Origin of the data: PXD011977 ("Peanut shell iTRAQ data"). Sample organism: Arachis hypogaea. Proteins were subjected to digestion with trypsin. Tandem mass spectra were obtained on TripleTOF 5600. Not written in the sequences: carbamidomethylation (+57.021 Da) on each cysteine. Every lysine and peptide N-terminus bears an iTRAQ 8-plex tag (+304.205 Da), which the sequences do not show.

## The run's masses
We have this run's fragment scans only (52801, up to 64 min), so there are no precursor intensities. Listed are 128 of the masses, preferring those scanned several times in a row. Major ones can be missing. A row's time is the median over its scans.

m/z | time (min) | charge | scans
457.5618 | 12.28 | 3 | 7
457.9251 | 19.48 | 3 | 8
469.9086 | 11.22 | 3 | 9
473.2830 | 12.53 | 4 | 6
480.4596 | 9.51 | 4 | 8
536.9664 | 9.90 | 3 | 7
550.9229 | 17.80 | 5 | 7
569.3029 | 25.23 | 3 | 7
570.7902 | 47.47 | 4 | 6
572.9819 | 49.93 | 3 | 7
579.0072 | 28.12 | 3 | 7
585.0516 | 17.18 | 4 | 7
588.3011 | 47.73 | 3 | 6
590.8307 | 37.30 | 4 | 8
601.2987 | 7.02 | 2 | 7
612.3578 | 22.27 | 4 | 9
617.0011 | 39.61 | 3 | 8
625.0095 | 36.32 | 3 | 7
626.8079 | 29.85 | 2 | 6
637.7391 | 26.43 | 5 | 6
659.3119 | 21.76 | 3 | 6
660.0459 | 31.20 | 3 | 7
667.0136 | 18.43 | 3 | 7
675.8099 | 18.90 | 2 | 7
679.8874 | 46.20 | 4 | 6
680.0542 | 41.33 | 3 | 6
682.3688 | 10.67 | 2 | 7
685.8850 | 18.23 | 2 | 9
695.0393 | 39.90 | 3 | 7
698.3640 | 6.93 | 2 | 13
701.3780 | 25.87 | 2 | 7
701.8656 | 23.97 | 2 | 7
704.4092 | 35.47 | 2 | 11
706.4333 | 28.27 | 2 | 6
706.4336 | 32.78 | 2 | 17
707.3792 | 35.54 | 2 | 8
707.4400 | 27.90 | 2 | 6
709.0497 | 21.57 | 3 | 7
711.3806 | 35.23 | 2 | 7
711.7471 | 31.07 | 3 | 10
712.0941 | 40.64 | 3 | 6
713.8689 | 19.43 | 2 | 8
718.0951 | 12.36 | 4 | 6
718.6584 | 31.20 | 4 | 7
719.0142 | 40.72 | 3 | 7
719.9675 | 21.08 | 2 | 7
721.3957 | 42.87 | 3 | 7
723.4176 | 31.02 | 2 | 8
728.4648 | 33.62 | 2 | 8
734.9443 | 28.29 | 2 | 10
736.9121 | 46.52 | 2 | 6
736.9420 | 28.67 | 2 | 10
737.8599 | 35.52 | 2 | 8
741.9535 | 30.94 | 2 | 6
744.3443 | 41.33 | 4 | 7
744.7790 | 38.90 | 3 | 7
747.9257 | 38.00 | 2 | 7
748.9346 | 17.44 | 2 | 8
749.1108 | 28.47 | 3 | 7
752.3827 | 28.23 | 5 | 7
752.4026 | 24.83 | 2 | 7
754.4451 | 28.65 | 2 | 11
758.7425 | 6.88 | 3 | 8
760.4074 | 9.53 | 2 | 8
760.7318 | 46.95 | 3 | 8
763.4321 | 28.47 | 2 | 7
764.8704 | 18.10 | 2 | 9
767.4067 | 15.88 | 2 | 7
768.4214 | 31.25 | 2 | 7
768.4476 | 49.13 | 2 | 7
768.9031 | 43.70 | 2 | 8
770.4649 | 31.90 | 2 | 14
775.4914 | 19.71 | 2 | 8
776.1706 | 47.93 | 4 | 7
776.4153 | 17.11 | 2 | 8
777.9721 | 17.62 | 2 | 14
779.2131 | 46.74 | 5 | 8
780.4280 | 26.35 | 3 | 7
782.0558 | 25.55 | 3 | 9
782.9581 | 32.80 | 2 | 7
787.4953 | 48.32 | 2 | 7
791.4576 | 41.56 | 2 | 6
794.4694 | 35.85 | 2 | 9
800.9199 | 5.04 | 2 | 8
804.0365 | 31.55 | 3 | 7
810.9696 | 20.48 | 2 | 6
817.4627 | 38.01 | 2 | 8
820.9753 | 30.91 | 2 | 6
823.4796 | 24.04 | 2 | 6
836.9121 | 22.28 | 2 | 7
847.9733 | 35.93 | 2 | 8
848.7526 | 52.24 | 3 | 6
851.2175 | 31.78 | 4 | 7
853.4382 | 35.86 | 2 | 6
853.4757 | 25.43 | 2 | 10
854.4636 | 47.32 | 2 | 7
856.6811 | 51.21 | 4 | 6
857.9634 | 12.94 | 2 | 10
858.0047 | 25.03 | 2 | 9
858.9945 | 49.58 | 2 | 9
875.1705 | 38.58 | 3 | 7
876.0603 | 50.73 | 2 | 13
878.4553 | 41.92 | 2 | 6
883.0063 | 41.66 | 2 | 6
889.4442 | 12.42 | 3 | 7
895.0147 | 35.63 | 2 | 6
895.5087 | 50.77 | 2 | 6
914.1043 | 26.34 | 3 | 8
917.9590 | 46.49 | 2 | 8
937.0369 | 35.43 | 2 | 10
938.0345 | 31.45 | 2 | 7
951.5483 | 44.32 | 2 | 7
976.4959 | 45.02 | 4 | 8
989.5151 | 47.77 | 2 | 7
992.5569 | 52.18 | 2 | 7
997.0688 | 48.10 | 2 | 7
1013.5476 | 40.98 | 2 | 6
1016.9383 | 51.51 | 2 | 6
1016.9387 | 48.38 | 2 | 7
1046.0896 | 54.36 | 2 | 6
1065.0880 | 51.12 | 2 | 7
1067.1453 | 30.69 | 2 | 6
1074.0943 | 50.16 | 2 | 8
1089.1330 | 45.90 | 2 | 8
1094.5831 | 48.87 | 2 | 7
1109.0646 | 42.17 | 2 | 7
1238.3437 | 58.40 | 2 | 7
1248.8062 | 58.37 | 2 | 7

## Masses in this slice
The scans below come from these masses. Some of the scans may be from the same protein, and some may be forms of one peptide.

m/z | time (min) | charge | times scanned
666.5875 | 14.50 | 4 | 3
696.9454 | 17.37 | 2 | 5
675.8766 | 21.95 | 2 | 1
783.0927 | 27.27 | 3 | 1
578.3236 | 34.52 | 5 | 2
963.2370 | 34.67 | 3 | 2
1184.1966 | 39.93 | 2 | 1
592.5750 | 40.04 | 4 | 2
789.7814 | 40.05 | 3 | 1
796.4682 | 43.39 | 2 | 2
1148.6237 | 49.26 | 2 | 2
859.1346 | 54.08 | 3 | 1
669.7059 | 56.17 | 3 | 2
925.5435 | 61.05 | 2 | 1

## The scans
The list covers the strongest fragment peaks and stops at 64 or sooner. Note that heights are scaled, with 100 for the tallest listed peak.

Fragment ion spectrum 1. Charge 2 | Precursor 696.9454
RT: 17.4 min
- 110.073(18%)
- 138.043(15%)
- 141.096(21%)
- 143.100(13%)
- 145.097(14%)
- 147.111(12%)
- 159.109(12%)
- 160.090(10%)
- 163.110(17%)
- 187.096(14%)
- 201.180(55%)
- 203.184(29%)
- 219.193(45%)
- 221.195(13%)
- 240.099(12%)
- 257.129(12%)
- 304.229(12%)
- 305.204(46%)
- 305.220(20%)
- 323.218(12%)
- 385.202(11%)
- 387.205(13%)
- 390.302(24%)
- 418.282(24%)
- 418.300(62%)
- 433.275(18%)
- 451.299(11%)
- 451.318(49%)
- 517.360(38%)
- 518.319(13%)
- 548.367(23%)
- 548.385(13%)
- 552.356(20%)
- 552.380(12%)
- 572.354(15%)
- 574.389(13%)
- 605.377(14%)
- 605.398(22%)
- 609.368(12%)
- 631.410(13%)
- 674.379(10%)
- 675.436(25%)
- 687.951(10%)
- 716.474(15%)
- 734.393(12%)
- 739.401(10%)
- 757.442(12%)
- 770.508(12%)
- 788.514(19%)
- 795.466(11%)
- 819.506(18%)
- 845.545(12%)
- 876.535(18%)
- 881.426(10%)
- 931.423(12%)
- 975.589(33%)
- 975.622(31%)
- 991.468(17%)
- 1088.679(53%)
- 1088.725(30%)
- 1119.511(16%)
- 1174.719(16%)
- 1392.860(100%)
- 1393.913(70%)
Ranked matches:
  IVGTLGPK: 0.99
Protein: Pyruvate kinase (Ahy_B09g098675, A0A444XSJ2)
Peak identities:
* 451.32 = y1
* 548.37 = y2
* 605.40 = y3
* 876.54 = y6
* 975.62 = y7
* 418.30 = b1
* 517.36 = b2
* 574.39 = b3
* 675.44 = b4
* 788.51 = b5
* 845.55 = b6
* 770.51 = b5-H2O
* 390.30 = a1
* 687.95 = p-H2O 2+

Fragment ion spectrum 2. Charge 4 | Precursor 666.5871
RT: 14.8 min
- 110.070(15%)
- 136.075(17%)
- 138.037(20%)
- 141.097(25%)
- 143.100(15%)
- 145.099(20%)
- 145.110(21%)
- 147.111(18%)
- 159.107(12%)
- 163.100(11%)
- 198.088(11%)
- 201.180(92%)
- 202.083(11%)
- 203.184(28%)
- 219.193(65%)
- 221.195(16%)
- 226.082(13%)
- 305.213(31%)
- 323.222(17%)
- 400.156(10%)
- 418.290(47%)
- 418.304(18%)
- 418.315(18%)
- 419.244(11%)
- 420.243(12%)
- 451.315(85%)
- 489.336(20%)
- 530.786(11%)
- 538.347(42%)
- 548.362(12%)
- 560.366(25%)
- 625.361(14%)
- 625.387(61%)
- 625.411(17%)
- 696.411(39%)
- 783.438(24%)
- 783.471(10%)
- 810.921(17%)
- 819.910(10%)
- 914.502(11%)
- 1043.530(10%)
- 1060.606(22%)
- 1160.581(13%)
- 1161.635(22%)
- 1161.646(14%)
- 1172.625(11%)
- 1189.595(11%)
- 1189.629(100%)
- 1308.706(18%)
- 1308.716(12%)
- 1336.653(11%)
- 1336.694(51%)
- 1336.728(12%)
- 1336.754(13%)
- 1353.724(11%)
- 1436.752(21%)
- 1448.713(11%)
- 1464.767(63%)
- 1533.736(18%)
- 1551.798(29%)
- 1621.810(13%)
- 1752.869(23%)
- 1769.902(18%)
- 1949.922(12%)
Ranked matches:
  LVEREEEFQSSNQSASSK: 0.99
Protein: Protein RETICULATA-RELATED 3 (Ahy_B04g071573, A0A444ZL37)
Peak identities:
* 451.32 = y1
* 538.35 = y2
* 625.39 = y3
* 696.41 = y4
* 783.44 = y5
* 418.29 = b1
* 1060.61 = b6
* 1189.63 = b7
* 1336.69 = b8
* 1464.77 = b9
* 1551.80 = b10
* 819.91 = b11 2+
* 1752.87 = b12
* 914.50 = b5-NH3
* 1172.63 = b7-NH3
* 1621.81 = b11-NH3
* 810.92 = b11-H2O 2+
* 1949.92 = b14-H2O
* 1161.64 = a7
* 1308.71 = a8
* 1436.75 = a9
* 202.08 = internal SN
* 305.21 = whole tag

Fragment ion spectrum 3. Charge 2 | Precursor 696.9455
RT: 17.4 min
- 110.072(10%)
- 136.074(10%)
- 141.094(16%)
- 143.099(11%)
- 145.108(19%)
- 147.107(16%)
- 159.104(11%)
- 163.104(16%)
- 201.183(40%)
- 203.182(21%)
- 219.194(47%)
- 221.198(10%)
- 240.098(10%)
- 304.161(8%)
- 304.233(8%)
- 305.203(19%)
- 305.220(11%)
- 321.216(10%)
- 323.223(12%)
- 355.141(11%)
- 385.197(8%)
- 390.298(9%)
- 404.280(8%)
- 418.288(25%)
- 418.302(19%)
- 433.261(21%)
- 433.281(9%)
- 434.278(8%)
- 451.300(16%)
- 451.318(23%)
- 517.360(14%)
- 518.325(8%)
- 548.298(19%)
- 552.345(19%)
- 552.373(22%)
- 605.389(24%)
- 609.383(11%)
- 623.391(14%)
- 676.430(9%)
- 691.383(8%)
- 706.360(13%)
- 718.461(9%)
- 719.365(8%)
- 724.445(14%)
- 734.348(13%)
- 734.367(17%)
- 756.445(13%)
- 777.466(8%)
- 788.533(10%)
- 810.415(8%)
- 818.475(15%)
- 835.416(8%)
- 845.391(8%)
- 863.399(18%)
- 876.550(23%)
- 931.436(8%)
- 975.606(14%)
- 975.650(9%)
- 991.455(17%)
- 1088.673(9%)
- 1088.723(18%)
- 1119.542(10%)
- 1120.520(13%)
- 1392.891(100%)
Same precursor as scan 1 and at about the same time. The peaks in common include that scan's b1, b2, b5, y1, y3, y6 and y7.
Ranked matches:
  IVGTLGPK: 0.90
Protein: Pyruvate kinase (Ahy_B09g098675, A0A444XSJ2)
Peak identities:
* 451.32 = y1
* 605.39 = y3
* 876.55 = y6
* 975.61 = y7
* 418.30 = b1
* 517.36 = b2
* 788.53 = b5
* 390.30 = a1

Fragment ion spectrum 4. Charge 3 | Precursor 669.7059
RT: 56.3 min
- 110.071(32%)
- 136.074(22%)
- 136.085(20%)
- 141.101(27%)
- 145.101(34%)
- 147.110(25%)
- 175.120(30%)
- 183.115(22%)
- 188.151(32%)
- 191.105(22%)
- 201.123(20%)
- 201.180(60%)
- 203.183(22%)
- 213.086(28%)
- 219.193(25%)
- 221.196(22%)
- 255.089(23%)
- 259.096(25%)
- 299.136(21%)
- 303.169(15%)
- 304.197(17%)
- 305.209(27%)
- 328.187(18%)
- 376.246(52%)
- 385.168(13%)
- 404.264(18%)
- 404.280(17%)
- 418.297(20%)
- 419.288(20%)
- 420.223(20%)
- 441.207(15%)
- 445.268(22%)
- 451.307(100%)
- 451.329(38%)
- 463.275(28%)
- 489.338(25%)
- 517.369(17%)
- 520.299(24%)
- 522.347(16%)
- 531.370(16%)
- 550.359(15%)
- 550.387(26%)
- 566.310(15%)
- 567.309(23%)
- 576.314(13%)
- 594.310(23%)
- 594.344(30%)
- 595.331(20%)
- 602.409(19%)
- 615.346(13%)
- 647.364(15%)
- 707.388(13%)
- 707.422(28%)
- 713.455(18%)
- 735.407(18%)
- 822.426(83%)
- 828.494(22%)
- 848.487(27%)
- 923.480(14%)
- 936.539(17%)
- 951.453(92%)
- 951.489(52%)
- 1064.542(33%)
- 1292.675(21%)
Ranked matches:
  LALLPDGSPSGLFFIR: 0.90
Protein: Malic enzyme (Ahy_B04g071946, A0A444ZM03)
Peak identities:
* 175.12 = y1
* 936.54 = y8
* 1292.68 = y12
* 418.30 = b1
* 489.34 = b2

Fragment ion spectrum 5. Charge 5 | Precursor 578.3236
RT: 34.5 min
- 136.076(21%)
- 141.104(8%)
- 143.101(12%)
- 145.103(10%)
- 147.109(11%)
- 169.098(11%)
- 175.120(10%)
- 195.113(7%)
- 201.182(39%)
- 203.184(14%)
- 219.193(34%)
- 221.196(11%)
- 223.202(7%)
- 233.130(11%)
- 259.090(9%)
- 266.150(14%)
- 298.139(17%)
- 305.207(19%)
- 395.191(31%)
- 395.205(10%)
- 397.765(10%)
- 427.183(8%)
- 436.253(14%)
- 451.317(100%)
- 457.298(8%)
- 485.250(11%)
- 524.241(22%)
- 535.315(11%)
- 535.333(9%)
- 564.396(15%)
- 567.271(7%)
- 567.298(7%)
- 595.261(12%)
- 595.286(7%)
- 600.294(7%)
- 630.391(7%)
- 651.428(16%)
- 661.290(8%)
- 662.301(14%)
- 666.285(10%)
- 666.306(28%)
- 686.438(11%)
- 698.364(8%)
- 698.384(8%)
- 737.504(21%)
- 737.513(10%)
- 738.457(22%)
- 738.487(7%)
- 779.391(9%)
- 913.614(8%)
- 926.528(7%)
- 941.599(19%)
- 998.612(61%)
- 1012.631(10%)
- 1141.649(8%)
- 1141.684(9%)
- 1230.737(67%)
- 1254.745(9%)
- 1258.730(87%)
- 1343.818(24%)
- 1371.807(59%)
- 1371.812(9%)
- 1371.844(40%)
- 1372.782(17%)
Ranked matches:
  KGFGPYLPPAEEAAISSLK: 0.99
Protein: a variant or close relative of Elongation factor 1-gamma (Ahy_B08g089274, A0A444XX41)
Peak identities:
* 451.32 = y1
* 564.40 = y2
* 651.43 = y3
* 738.46 = y4
* 737.51 = b1
* 397.77 = b2 2+
* 941.60 = b3
* 998.61 = b4
* 1258.73 = b6
* 1371.81 = b7
* 913.61 = a3
* 1230.74 = a6
* 1343.82 = a7
* 266.15 = internal PPA
* 298.14 = internal PAE
* 395.19 = internal PPAE
* 136.08 = imm. Y
* 305.21 = whole tag

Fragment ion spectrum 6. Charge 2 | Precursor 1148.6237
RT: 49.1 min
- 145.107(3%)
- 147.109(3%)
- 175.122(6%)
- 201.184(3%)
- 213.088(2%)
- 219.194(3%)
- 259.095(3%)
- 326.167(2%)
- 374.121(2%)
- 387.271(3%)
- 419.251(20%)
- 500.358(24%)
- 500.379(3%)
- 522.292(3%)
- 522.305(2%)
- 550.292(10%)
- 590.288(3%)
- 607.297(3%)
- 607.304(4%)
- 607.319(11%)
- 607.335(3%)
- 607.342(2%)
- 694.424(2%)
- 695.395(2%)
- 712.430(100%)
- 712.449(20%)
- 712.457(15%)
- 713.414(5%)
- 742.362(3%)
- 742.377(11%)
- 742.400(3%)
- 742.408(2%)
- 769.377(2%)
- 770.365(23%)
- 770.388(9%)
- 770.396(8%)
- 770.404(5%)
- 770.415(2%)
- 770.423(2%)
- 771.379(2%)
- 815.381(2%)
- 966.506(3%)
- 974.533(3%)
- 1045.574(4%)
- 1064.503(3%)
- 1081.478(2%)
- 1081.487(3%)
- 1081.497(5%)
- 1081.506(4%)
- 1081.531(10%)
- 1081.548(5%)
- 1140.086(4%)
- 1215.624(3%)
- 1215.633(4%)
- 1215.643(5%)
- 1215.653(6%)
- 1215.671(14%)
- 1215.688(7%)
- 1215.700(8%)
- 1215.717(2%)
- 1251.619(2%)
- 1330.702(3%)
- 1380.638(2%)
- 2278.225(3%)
Ranked matches:
  NMGYPVDGLAFDPDLVIR: 0.99
Protein: 5'-nucleotidase domain-containing protein (Ahy_A01g000554, A0A445EKR7)
Peak identities:
* 175.12 = y1
* 387.27 = y3
* 500.36 = y4
* 712.43 = y6
* 974.53 = y8
* 1045.57 = y9
* 1215.67 = y11
* 1330.70 = y12
* 419.25 = b1
* 550.29 = b2
* 607.32 = b3
* 770.39 = b4
* 966.51 = b6
* 1081.53 = b7
* 1251.62 = b9
* 694.42 = y6-H2O
* 590.29 = b3-NH3
* 1064.50 = b7-NH3
* 522.31 = a2
* 1140.09 = p-NH3 2+
* 213.09 = internal DP

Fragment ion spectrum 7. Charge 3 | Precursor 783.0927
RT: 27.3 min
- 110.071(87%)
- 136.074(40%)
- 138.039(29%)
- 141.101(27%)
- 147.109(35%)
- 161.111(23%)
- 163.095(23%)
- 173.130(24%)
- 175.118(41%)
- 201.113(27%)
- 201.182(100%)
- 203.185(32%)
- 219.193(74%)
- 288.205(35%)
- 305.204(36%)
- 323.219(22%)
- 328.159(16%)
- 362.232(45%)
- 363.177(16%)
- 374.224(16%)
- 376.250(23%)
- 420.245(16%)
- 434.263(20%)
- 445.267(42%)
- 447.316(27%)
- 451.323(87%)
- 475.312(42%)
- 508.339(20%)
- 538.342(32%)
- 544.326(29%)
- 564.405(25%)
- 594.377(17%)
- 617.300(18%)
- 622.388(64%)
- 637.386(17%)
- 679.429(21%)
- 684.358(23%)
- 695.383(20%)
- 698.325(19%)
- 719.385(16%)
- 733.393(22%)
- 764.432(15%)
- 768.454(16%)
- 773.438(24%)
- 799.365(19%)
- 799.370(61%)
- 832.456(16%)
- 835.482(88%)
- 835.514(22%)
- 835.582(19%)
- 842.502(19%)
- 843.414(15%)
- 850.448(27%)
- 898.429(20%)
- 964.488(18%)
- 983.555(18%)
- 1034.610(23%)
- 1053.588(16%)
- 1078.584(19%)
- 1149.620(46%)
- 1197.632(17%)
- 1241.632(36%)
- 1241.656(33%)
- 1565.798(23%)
Ranked matches:
  GLFPMLADPQHPAESK with an M+1 precursor: 0.98
Protein: Pyruvate kinase (Ahy_B09g098675, A0A444XSJ2)
Peak identities:
* 451.32 = y1
* 538.34 = y2
* 835.48 = y5
* 1197.63 = y8
* 362.23 = b1
* 475.31 = b2
* 622.39 = b3
* 1034.61 = b7
* 1149.62 = b8
* 832.46 = b5-H2O
* 447.32 = a2
* 594.38 = a3
* 363.18 = internal PQH
* 110.07 = imm. H

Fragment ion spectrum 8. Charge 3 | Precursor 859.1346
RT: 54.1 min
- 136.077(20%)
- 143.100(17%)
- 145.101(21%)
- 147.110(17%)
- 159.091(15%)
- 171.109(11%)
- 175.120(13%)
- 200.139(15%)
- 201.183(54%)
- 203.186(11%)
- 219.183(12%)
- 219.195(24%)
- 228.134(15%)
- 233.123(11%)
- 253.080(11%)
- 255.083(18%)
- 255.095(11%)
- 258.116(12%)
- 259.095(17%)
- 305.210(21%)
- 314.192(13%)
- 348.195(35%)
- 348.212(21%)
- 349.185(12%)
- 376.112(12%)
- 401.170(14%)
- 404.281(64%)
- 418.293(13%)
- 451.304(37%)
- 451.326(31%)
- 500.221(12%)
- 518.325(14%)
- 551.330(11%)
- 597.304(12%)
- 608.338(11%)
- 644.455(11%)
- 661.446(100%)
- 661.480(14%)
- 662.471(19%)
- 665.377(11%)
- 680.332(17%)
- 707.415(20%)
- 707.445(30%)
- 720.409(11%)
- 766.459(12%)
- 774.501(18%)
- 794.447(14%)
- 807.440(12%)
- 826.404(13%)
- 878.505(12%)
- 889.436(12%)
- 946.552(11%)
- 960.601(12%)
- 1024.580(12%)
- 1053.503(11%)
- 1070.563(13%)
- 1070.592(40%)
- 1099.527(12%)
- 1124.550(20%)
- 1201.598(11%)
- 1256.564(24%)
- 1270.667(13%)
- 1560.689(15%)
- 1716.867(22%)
Ranked matches:
  VFGVSFEMDEDVAALPLK: 0.90
Protein: Transmembrane proteinA (DS421_19g647730, A0A6B9V5M9)
Peak identities:
* 451.33 = y1
* 661.45 = y3
* 404.28 = b1
* 707.45 = b4
* 1070.59 = b7
* 1560.69 = b11

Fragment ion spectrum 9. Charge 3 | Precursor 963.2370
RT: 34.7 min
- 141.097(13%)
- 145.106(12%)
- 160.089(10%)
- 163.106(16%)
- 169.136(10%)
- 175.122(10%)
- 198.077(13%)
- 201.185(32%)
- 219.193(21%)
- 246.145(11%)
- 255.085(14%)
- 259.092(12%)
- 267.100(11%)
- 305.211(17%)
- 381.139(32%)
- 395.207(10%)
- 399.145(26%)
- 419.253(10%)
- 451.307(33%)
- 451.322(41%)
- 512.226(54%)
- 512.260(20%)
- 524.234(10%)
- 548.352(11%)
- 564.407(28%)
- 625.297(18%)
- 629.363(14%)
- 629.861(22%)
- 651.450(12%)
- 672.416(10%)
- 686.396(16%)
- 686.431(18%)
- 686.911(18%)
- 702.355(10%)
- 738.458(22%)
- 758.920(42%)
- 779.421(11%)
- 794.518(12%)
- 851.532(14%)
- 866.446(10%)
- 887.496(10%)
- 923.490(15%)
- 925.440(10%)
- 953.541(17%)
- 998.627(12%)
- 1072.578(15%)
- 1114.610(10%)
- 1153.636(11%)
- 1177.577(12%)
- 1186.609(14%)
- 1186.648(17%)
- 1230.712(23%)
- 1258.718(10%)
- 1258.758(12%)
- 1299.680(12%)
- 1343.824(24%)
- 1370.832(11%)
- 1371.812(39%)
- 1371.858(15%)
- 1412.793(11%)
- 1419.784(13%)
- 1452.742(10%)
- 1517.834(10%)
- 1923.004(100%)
Same neutral mass as scan 5, at another charge and at about the same time. Recurring here: that scan's b4, b6, b7, y1, y2 and y4.
Ranked matches:
  KGFGPYLPPAEEAAISSLK: 0.90
Protein: a variant or close relative of Elongation factor 1-gamma (Ahy_B08g089274, A0A444XX41)
Peak identities:
* 451.32 = y1
* 564.41 = y2
* 738.46 = y4
* 1419.78 = y11
* 758.92 = y12 2+
* 998.63 = b4
* 548.35 = b5 2+
* 1258.76 = b6
* 629.86 = b6 2+
* 1371.81 = b7
* 1153.64 = b17-H2O 2+
* 1343.82 = a7
* 524.23 = internal PPAEE
* 305.21 = whole tag

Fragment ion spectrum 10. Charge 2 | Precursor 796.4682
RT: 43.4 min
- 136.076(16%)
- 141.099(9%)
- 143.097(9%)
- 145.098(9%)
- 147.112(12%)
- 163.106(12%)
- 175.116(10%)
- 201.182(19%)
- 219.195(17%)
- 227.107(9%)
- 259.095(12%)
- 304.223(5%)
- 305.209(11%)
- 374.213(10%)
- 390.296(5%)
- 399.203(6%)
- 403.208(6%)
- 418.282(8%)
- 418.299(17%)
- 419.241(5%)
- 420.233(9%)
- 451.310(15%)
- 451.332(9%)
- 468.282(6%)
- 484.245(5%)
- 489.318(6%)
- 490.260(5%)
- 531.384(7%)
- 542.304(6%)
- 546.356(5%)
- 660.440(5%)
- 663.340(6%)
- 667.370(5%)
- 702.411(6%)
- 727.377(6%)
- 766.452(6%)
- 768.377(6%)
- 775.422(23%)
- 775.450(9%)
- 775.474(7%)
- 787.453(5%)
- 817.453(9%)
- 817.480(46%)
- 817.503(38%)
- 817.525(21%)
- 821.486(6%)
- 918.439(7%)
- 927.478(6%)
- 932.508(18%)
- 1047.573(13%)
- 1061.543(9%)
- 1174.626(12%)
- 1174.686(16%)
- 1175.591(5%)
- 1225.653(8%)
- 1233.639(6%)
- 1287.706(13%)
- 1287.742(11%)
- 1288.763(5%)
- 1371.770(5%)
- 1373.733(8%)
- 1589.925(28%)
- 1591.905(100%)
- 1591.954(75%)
Ranked matches:
  LLEDPLYLGVR: 0.99
Protein: Malic enzyme (Ahy_B04g071946, A0A444ZM03)
Peak identities:
* 175.12 = y1
* 817.50 = y7
* 932.51 = y8
* 1061.54 = y9
* 1174.63 = y10
* 418.30 = b1
* 531.38 = b2
* 775.45 = b4
* 390.30 = a1
* 787.45 = p-H2O 2+
* 136.08 = imm. Y
* 305.21 = whole tag

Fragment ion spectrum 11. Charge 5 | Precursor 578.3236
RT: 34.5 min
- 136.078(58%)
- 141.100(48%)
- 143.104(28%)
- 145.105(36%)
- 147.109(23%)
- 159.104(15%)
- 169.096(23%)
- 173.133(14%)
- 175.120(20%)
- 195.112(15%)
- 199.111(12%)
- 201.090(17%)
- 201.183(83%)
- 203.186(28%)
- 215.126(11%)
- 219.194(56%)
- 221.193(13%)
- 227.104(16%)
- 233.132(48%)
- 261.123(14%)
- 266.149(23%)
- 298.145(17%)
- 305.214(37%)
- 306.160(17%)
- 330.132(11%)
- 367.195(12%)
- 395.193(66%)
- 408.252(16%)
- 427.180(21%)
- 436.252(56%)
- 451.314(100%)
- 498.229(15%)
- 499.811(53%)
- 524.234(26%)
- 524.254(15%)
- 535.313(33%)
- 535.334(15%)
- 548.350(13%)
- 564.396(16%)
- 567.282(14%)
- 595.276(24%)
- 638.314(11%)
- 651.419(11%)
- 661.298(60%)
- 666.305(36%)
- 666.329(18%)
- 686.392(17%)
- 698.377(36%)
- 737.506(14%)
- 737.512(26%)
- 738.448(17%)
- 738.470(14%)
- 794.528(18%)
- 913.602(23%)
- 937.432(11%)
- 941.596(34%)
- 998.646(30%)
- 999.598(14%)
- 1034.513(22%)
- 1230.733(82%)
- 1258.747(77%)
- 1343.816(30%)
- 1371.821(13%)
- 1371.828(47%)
The same precursor as scan 5 and at about the same time. The peaks in common include that scan's b1, b3, b6, b7, y1, y2 and y4.
Ranked matches:
  KGFGPYLPPAEEAAISSLK: 0.99
Protein: a variant or close relative of Elongation factor 1-gamma (Ahy_B08g089274, A0A444XX41)
Peak identities:
* 451.31 = y1
* 564.40 = y2
* 738.47 = y4
* 737.51 = b1
* 794.53 = b2
* 941.60 = b3
* 499.81 = b4 2+
* 548.35 = b5 2+
* 1258.75 = b6
* 1371.82 = b7
* 913.60 = a3
* 1230.73 = a6
* 1343.82 = a7
* 266.15 = internal PPA
* 395.19 = internal PPAE
* 427.18 = internal PAEE
* 524.23 = internal PPAEE
* 136.08 = imm. Y
* 305.21 = whole tag

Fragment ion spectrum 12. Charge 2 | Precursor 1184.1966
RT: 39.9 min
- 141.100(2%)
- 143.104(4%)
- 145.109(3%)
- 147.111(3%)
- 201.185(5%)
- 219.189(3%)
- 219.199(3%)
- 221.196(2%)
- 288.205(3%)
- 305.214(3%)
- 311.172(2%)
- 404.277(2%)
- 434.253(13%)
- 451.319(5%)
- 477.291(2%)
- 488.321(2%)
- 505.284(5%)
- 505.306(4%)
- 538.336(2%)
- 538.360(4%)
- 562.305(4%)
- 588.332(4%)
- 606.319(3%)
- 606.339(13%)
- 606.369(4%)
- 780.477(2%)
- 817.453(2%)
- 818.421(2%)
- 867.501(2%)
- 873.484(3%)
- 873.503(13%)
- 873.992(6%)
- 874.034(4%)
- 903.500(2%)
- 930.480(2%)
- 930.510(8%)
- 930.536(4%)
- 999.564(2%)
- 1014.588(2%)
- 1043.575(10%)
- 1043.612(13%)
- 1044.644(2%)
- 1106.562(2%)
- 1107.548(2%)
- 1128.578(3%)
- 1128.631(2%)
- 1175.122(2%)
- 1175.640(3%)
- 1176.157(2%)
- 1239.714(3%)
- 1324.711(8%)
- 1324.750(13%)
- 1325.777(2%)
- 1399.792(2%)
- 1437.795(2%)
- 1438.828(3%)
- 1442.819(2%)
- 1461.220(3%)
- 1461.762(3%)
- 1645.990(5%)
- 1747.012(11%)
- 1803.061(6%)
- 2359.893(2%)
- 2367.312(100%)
Ranked matches:
  EATPNLLPVNFSELSK: 0.99
Protein: Pyruvate kinase (Ahy_B09g098675, A0A444XSJ2)
Peak identities:
* 451.32 = y1
* 538.36 = y2
* 780.48 = y4
* 867.50 = y5
* 1014.59 = y6
* 1128.63 = y7
* 1324.75 = y9
* 434.25 = b1
* 505.28 = b2
* 606.34 = b3
* 930.51 = b6
* 1043.61 = b7
* 1239.71 = b9
* 588.33 = b3-H2O
* 477.29 = a2
* 1175.64 = p-NH3 2+
* 311.17 = internal PVN
* 305.21 = whole tag

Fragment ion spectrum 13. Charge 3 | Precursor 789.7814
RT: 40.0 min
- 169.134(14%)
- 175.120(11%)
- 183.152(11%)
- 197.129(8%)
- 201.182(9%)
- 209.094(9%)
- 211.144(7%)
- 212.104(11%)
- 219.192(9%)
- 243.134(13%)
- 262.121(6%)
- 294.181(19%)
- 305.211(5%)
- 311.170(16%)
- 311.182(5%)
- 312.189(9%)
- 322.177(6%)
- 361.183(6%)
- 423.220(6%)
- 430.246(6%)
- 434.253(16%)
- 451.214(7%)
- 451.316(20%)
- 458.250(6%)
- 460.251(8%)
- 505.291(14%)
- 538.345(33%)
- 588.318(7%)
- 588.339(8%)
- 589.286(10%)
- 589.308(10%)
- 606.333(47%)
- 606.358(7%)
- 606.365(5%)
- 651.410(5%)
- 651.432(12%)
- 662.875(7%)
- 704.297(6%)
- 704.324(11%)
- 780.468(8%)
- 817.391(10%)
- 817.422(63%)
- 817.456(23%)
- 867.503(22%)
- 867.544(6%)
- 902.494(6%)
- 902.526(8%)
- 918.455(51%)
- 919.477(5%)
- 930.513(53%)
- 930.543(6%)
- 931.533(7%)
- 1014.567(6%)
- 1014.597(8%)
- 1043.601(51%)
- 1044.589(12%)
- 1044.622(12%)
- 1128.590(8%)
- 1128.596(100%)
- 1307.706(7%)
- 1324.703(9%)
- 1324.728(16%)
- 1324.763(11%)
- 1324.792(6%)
Same neutral mass as scan 12, at another charge and at about the same time. Shared peaks include scan 12's b3, b6, b7, y1, y4, y5, y6 and y9.
Ranked matches:
  EATPNLLPVNFSELSK: 0.99
Protein: Pyruvate kinase (Ahy_B09g098675, A0A444XSJ2)
Peak identities:
* 451.32 = y1
* 538.35 = y2
* 651.43 = y3
* 780.47 = y4
* 867.50 = y5
* 1014.57 = y6
* 1128.60 = y7
* 1324.73 = y9
* 662.88 = y9 2+
* 434.25 = b1
* 505.29 = b2
* 606.33 = b3
* 817.42 = b5
* 930.51 = b6
* 1043.60 = b7
* 1307.71 = y9-NH3
* 588.34 = b3-H2O
* 169.13 = internal PV-CO
* 197.13 = internal PV
* 211.14 = internal LP
* 243.13 = internal EL
* 311.17 = internal PVN
* 361.18 = internal VNF
* 305.21 = whole tag

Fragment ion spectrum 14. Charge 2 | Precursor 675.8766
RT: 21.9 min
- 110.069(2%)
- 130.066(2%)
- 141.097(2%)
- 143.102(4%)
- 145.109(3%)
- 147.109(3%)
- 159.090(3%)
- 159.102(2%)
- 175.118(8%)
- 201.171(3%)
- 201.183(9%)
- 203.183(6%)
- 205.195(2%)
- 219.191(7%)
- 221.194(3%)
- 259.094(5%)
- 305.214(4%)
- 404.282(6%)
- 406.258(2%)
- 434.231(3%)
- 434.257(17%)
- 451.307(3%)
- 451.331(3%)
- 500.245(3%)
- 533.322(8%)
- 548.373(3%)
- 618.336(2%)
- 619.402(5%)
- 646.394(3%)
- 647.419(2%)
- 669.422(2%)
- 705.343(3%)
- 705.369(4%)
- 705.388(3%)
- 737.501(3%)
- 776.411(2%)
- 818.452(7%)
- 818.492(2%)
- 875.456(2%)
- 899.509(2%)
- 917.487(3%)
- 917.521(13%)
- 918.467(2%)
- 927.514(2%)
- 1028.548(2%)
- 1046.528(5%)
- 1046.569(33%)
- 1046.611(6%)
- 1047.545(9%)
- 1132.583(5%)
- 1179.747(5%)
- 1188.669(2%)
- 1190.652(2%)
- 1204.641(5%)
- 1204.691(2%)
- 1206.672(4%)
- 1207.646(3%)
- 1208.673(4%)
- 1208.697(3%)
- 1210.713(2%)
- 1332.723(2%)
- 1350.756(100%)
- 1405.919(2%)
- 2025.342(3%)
Ranked matches:
  EVISTWGVR: 0.99
Protein: Pyruvate kinase (Ahy_B09g098675, A0A444XSJ2)
Peak identities:
* 175.12 = y1
* 618.34 = y5
* 705.37 = y6
* 818.45 = y7
* 917.52 = y8
* 434.26 = b1
* 533.32 = b2
* 899.51 = y8-H2O
* 406.26 = a1
* 159.09 = imm. W
* 305.21 = whole tag

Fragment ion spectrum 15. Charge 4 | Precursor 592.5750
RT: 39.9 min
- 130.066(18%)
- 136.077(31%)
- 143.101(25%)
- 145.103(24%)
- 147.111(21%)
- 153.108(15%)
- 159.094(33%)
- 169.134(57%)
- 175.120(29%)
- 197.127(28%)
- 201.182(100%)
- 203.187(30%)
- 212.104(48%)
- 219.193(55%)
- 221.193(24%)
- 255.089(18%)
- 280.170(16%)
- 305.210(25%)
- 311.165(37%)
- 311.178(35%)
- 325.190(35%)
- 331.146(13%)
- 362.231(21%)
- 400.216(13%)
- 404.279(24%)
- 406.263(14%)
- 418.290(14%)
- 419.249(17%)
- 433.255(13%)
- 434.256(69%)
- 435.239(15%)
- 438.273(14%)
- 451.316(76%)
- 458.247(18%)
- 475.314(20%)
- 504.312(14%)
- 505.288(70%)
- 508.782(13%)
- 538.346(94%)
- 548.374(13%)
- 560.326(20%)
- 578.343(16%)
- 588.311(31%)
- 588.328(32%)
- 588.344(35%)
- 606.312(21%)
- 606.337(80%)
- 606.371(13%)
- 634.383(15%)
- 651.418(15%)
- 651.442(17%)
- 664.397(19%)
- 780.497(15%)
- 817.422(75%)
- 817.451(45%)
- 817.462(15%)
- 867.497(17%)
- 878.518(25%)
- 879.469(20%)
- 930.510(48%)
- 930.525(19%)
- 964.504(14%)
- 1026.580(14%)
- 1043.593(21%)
The same neutral mass as scan 13, at another charge and at about the same time. The peaks in common include that scan's b3, b5, b6, b7, y1, y2, y3 and y5.
Ranked matches:
  EATPNLLPVNFSELSK: 0.99
Protein: Pyruvate kinase (Ahy_B09g098675, A0A444XSJ2)
Peak identities:
* 451.32 = y1
* 538.35 = y2
* 651.44 = y3
* 867.50 = y5
* 434.26 = b1
* 505.29 = b2
* 606.34 = b3
* 817.42 = b5
* 930.53 = b6
* 1043.59 = b7
* 1026.58 = b7-NH3
* 406.26 = a1
* 578.34 = a3
* 588.33 = p-NH3 4+
* 305.21 = whole tag

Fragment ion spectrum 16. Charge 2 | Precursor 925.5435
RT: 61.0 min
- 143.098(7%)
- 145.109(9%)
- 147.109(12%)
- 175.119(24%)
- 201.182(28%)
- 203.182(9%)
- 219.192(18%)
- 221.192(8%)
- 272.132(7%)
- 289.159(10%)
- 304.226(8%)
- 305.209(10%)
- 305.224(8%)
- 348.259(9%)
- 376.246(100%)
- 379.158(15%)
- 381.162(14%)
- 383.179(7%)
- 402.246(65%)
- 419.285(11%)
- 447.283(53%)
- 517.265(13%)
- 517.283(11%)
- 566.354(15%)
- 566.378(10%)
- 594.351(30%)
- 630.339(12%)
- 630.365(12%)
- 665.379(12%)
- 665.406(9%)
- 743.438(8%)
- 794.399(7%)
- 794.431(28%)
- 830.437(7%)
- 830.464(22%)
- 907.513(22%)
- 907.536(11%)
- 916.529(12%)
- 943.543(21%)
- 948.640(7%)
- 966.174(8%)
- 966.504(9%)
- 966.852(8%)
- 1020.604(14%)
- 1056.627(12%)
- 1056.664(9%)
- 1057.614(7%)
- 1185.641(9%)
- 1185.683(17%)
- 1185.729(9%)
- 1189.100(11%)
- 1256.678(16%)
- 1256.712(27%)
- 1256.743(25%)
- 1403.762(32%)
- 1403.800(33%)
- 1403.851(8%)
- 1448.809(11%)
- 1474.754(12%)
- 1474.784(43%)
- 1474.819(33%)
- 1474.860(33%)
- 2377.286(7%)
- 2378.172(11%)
Ranked matches:
  AAFAEILSILDLNR: 0.99
Protein: N-alpha-acetyltransferase (Ahy_B09g094773, A0A444XCT0)
Peak identities:
* 175.12 = y1
* 289.16 = y2
* 402.25 = y3
* 517.27 = y4
* 630.37 = y5
* 743.44 = y6
* 830.46 = y7
* 943.54 = y8
* 1056.63 = y9
* 1185.68 = y10
* 1256.71 = y11
* 1403.80 = y12
* 1474.82 = y13
* 376.25 = b1
* 447.28 = b2
* 594.35 = b3
* 665.38 = b4
* 794.43 = b5
* 907.51 = b6
* 1020.60 = b7
* 1448.81 = b11
* 272.13 = y2-NH3
* 348.26 = a1
* 419.29 = a2
* 566.35 = a3
* 916.53 = p-H2O 2+
* 305.21 = whole tag

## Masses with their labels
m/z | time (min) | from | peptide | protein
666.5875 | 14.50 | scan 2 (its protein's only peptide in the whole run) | LVEREEEFQSSNQSASSK | Protein RETICULATA-RELATED 3 (A0A444ZL37) (rests on one peptide)
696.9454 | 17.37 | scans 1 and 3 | IVGTLGPK | Pyruvate kinase (A0A444XSJ2)
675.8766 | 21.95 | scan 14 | EVISTWGVR | Pyruvate kinase (A0A444XSJ2)
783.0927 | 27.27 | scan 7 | GLFPMLADPQHPAESK with an M+1 precursor | Pyruvate kinase (A0A444XSJ2)
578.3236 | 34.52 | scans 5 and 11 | KGFGPYLPPAEEAAISSLK | a variant or close relative of Elongation factor 1-gamma (A0A444XX41)
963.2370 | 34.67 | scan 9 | KGFGPYLPPAEEAAISSLK | a variant or close relative of Elongation factor 1-gamma (A0A444XX41)
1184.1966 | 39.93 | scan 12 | EATPNLLPVNFSELSK | Pyruvate kinase (A0A444XSJ2)
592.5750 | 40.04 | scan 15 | EATPNLLPVNFSELSK | Pyruvate kinase (A0A444XSJ2)
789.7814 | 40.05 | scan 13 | EATPNLLPVNFSELSK | Pyruvate kinase (A0A444XSJ2)
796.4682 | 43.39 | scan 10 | LLEDPLYLGVR | Malic enzyme (A0A444ZM03)
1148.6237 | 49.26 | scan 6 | NMGYPVDGLAFDPDLVIR | 5'-nucleotidase domain-containing protein (A0A445EKR7)
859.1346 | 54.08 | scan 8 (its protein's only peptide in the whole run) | VFGVSFEMDEDVAALPLK | Transmembrane proteinA (A0A6B9V5M9) (rests on one peptide)
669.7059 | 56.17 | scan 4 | LALLPDGSPSGLFFIR | Malic enzyme (A0A444ZM03)
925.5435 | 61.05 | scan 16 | AAFAEILSILDLNR | N-alpha-acetyltransferase (A0A444XCT0)

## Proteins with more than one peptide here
- Scans 1, 3, 7, 12, 13, 14 and 15: 4 peptides of Pyruvate kinase (Ahy_B09g098675, A0A444XSJ2). These scans cover residues 46-53, 139-154, 224-232 and 479-494 of its 540 residues.
- Scans 4 and 10: 2 peptides of Malic enzyme (Ahy_B04g071946, A0A444ZM03). These scans cover residues 304-314 and 909-924 of its 930 residues.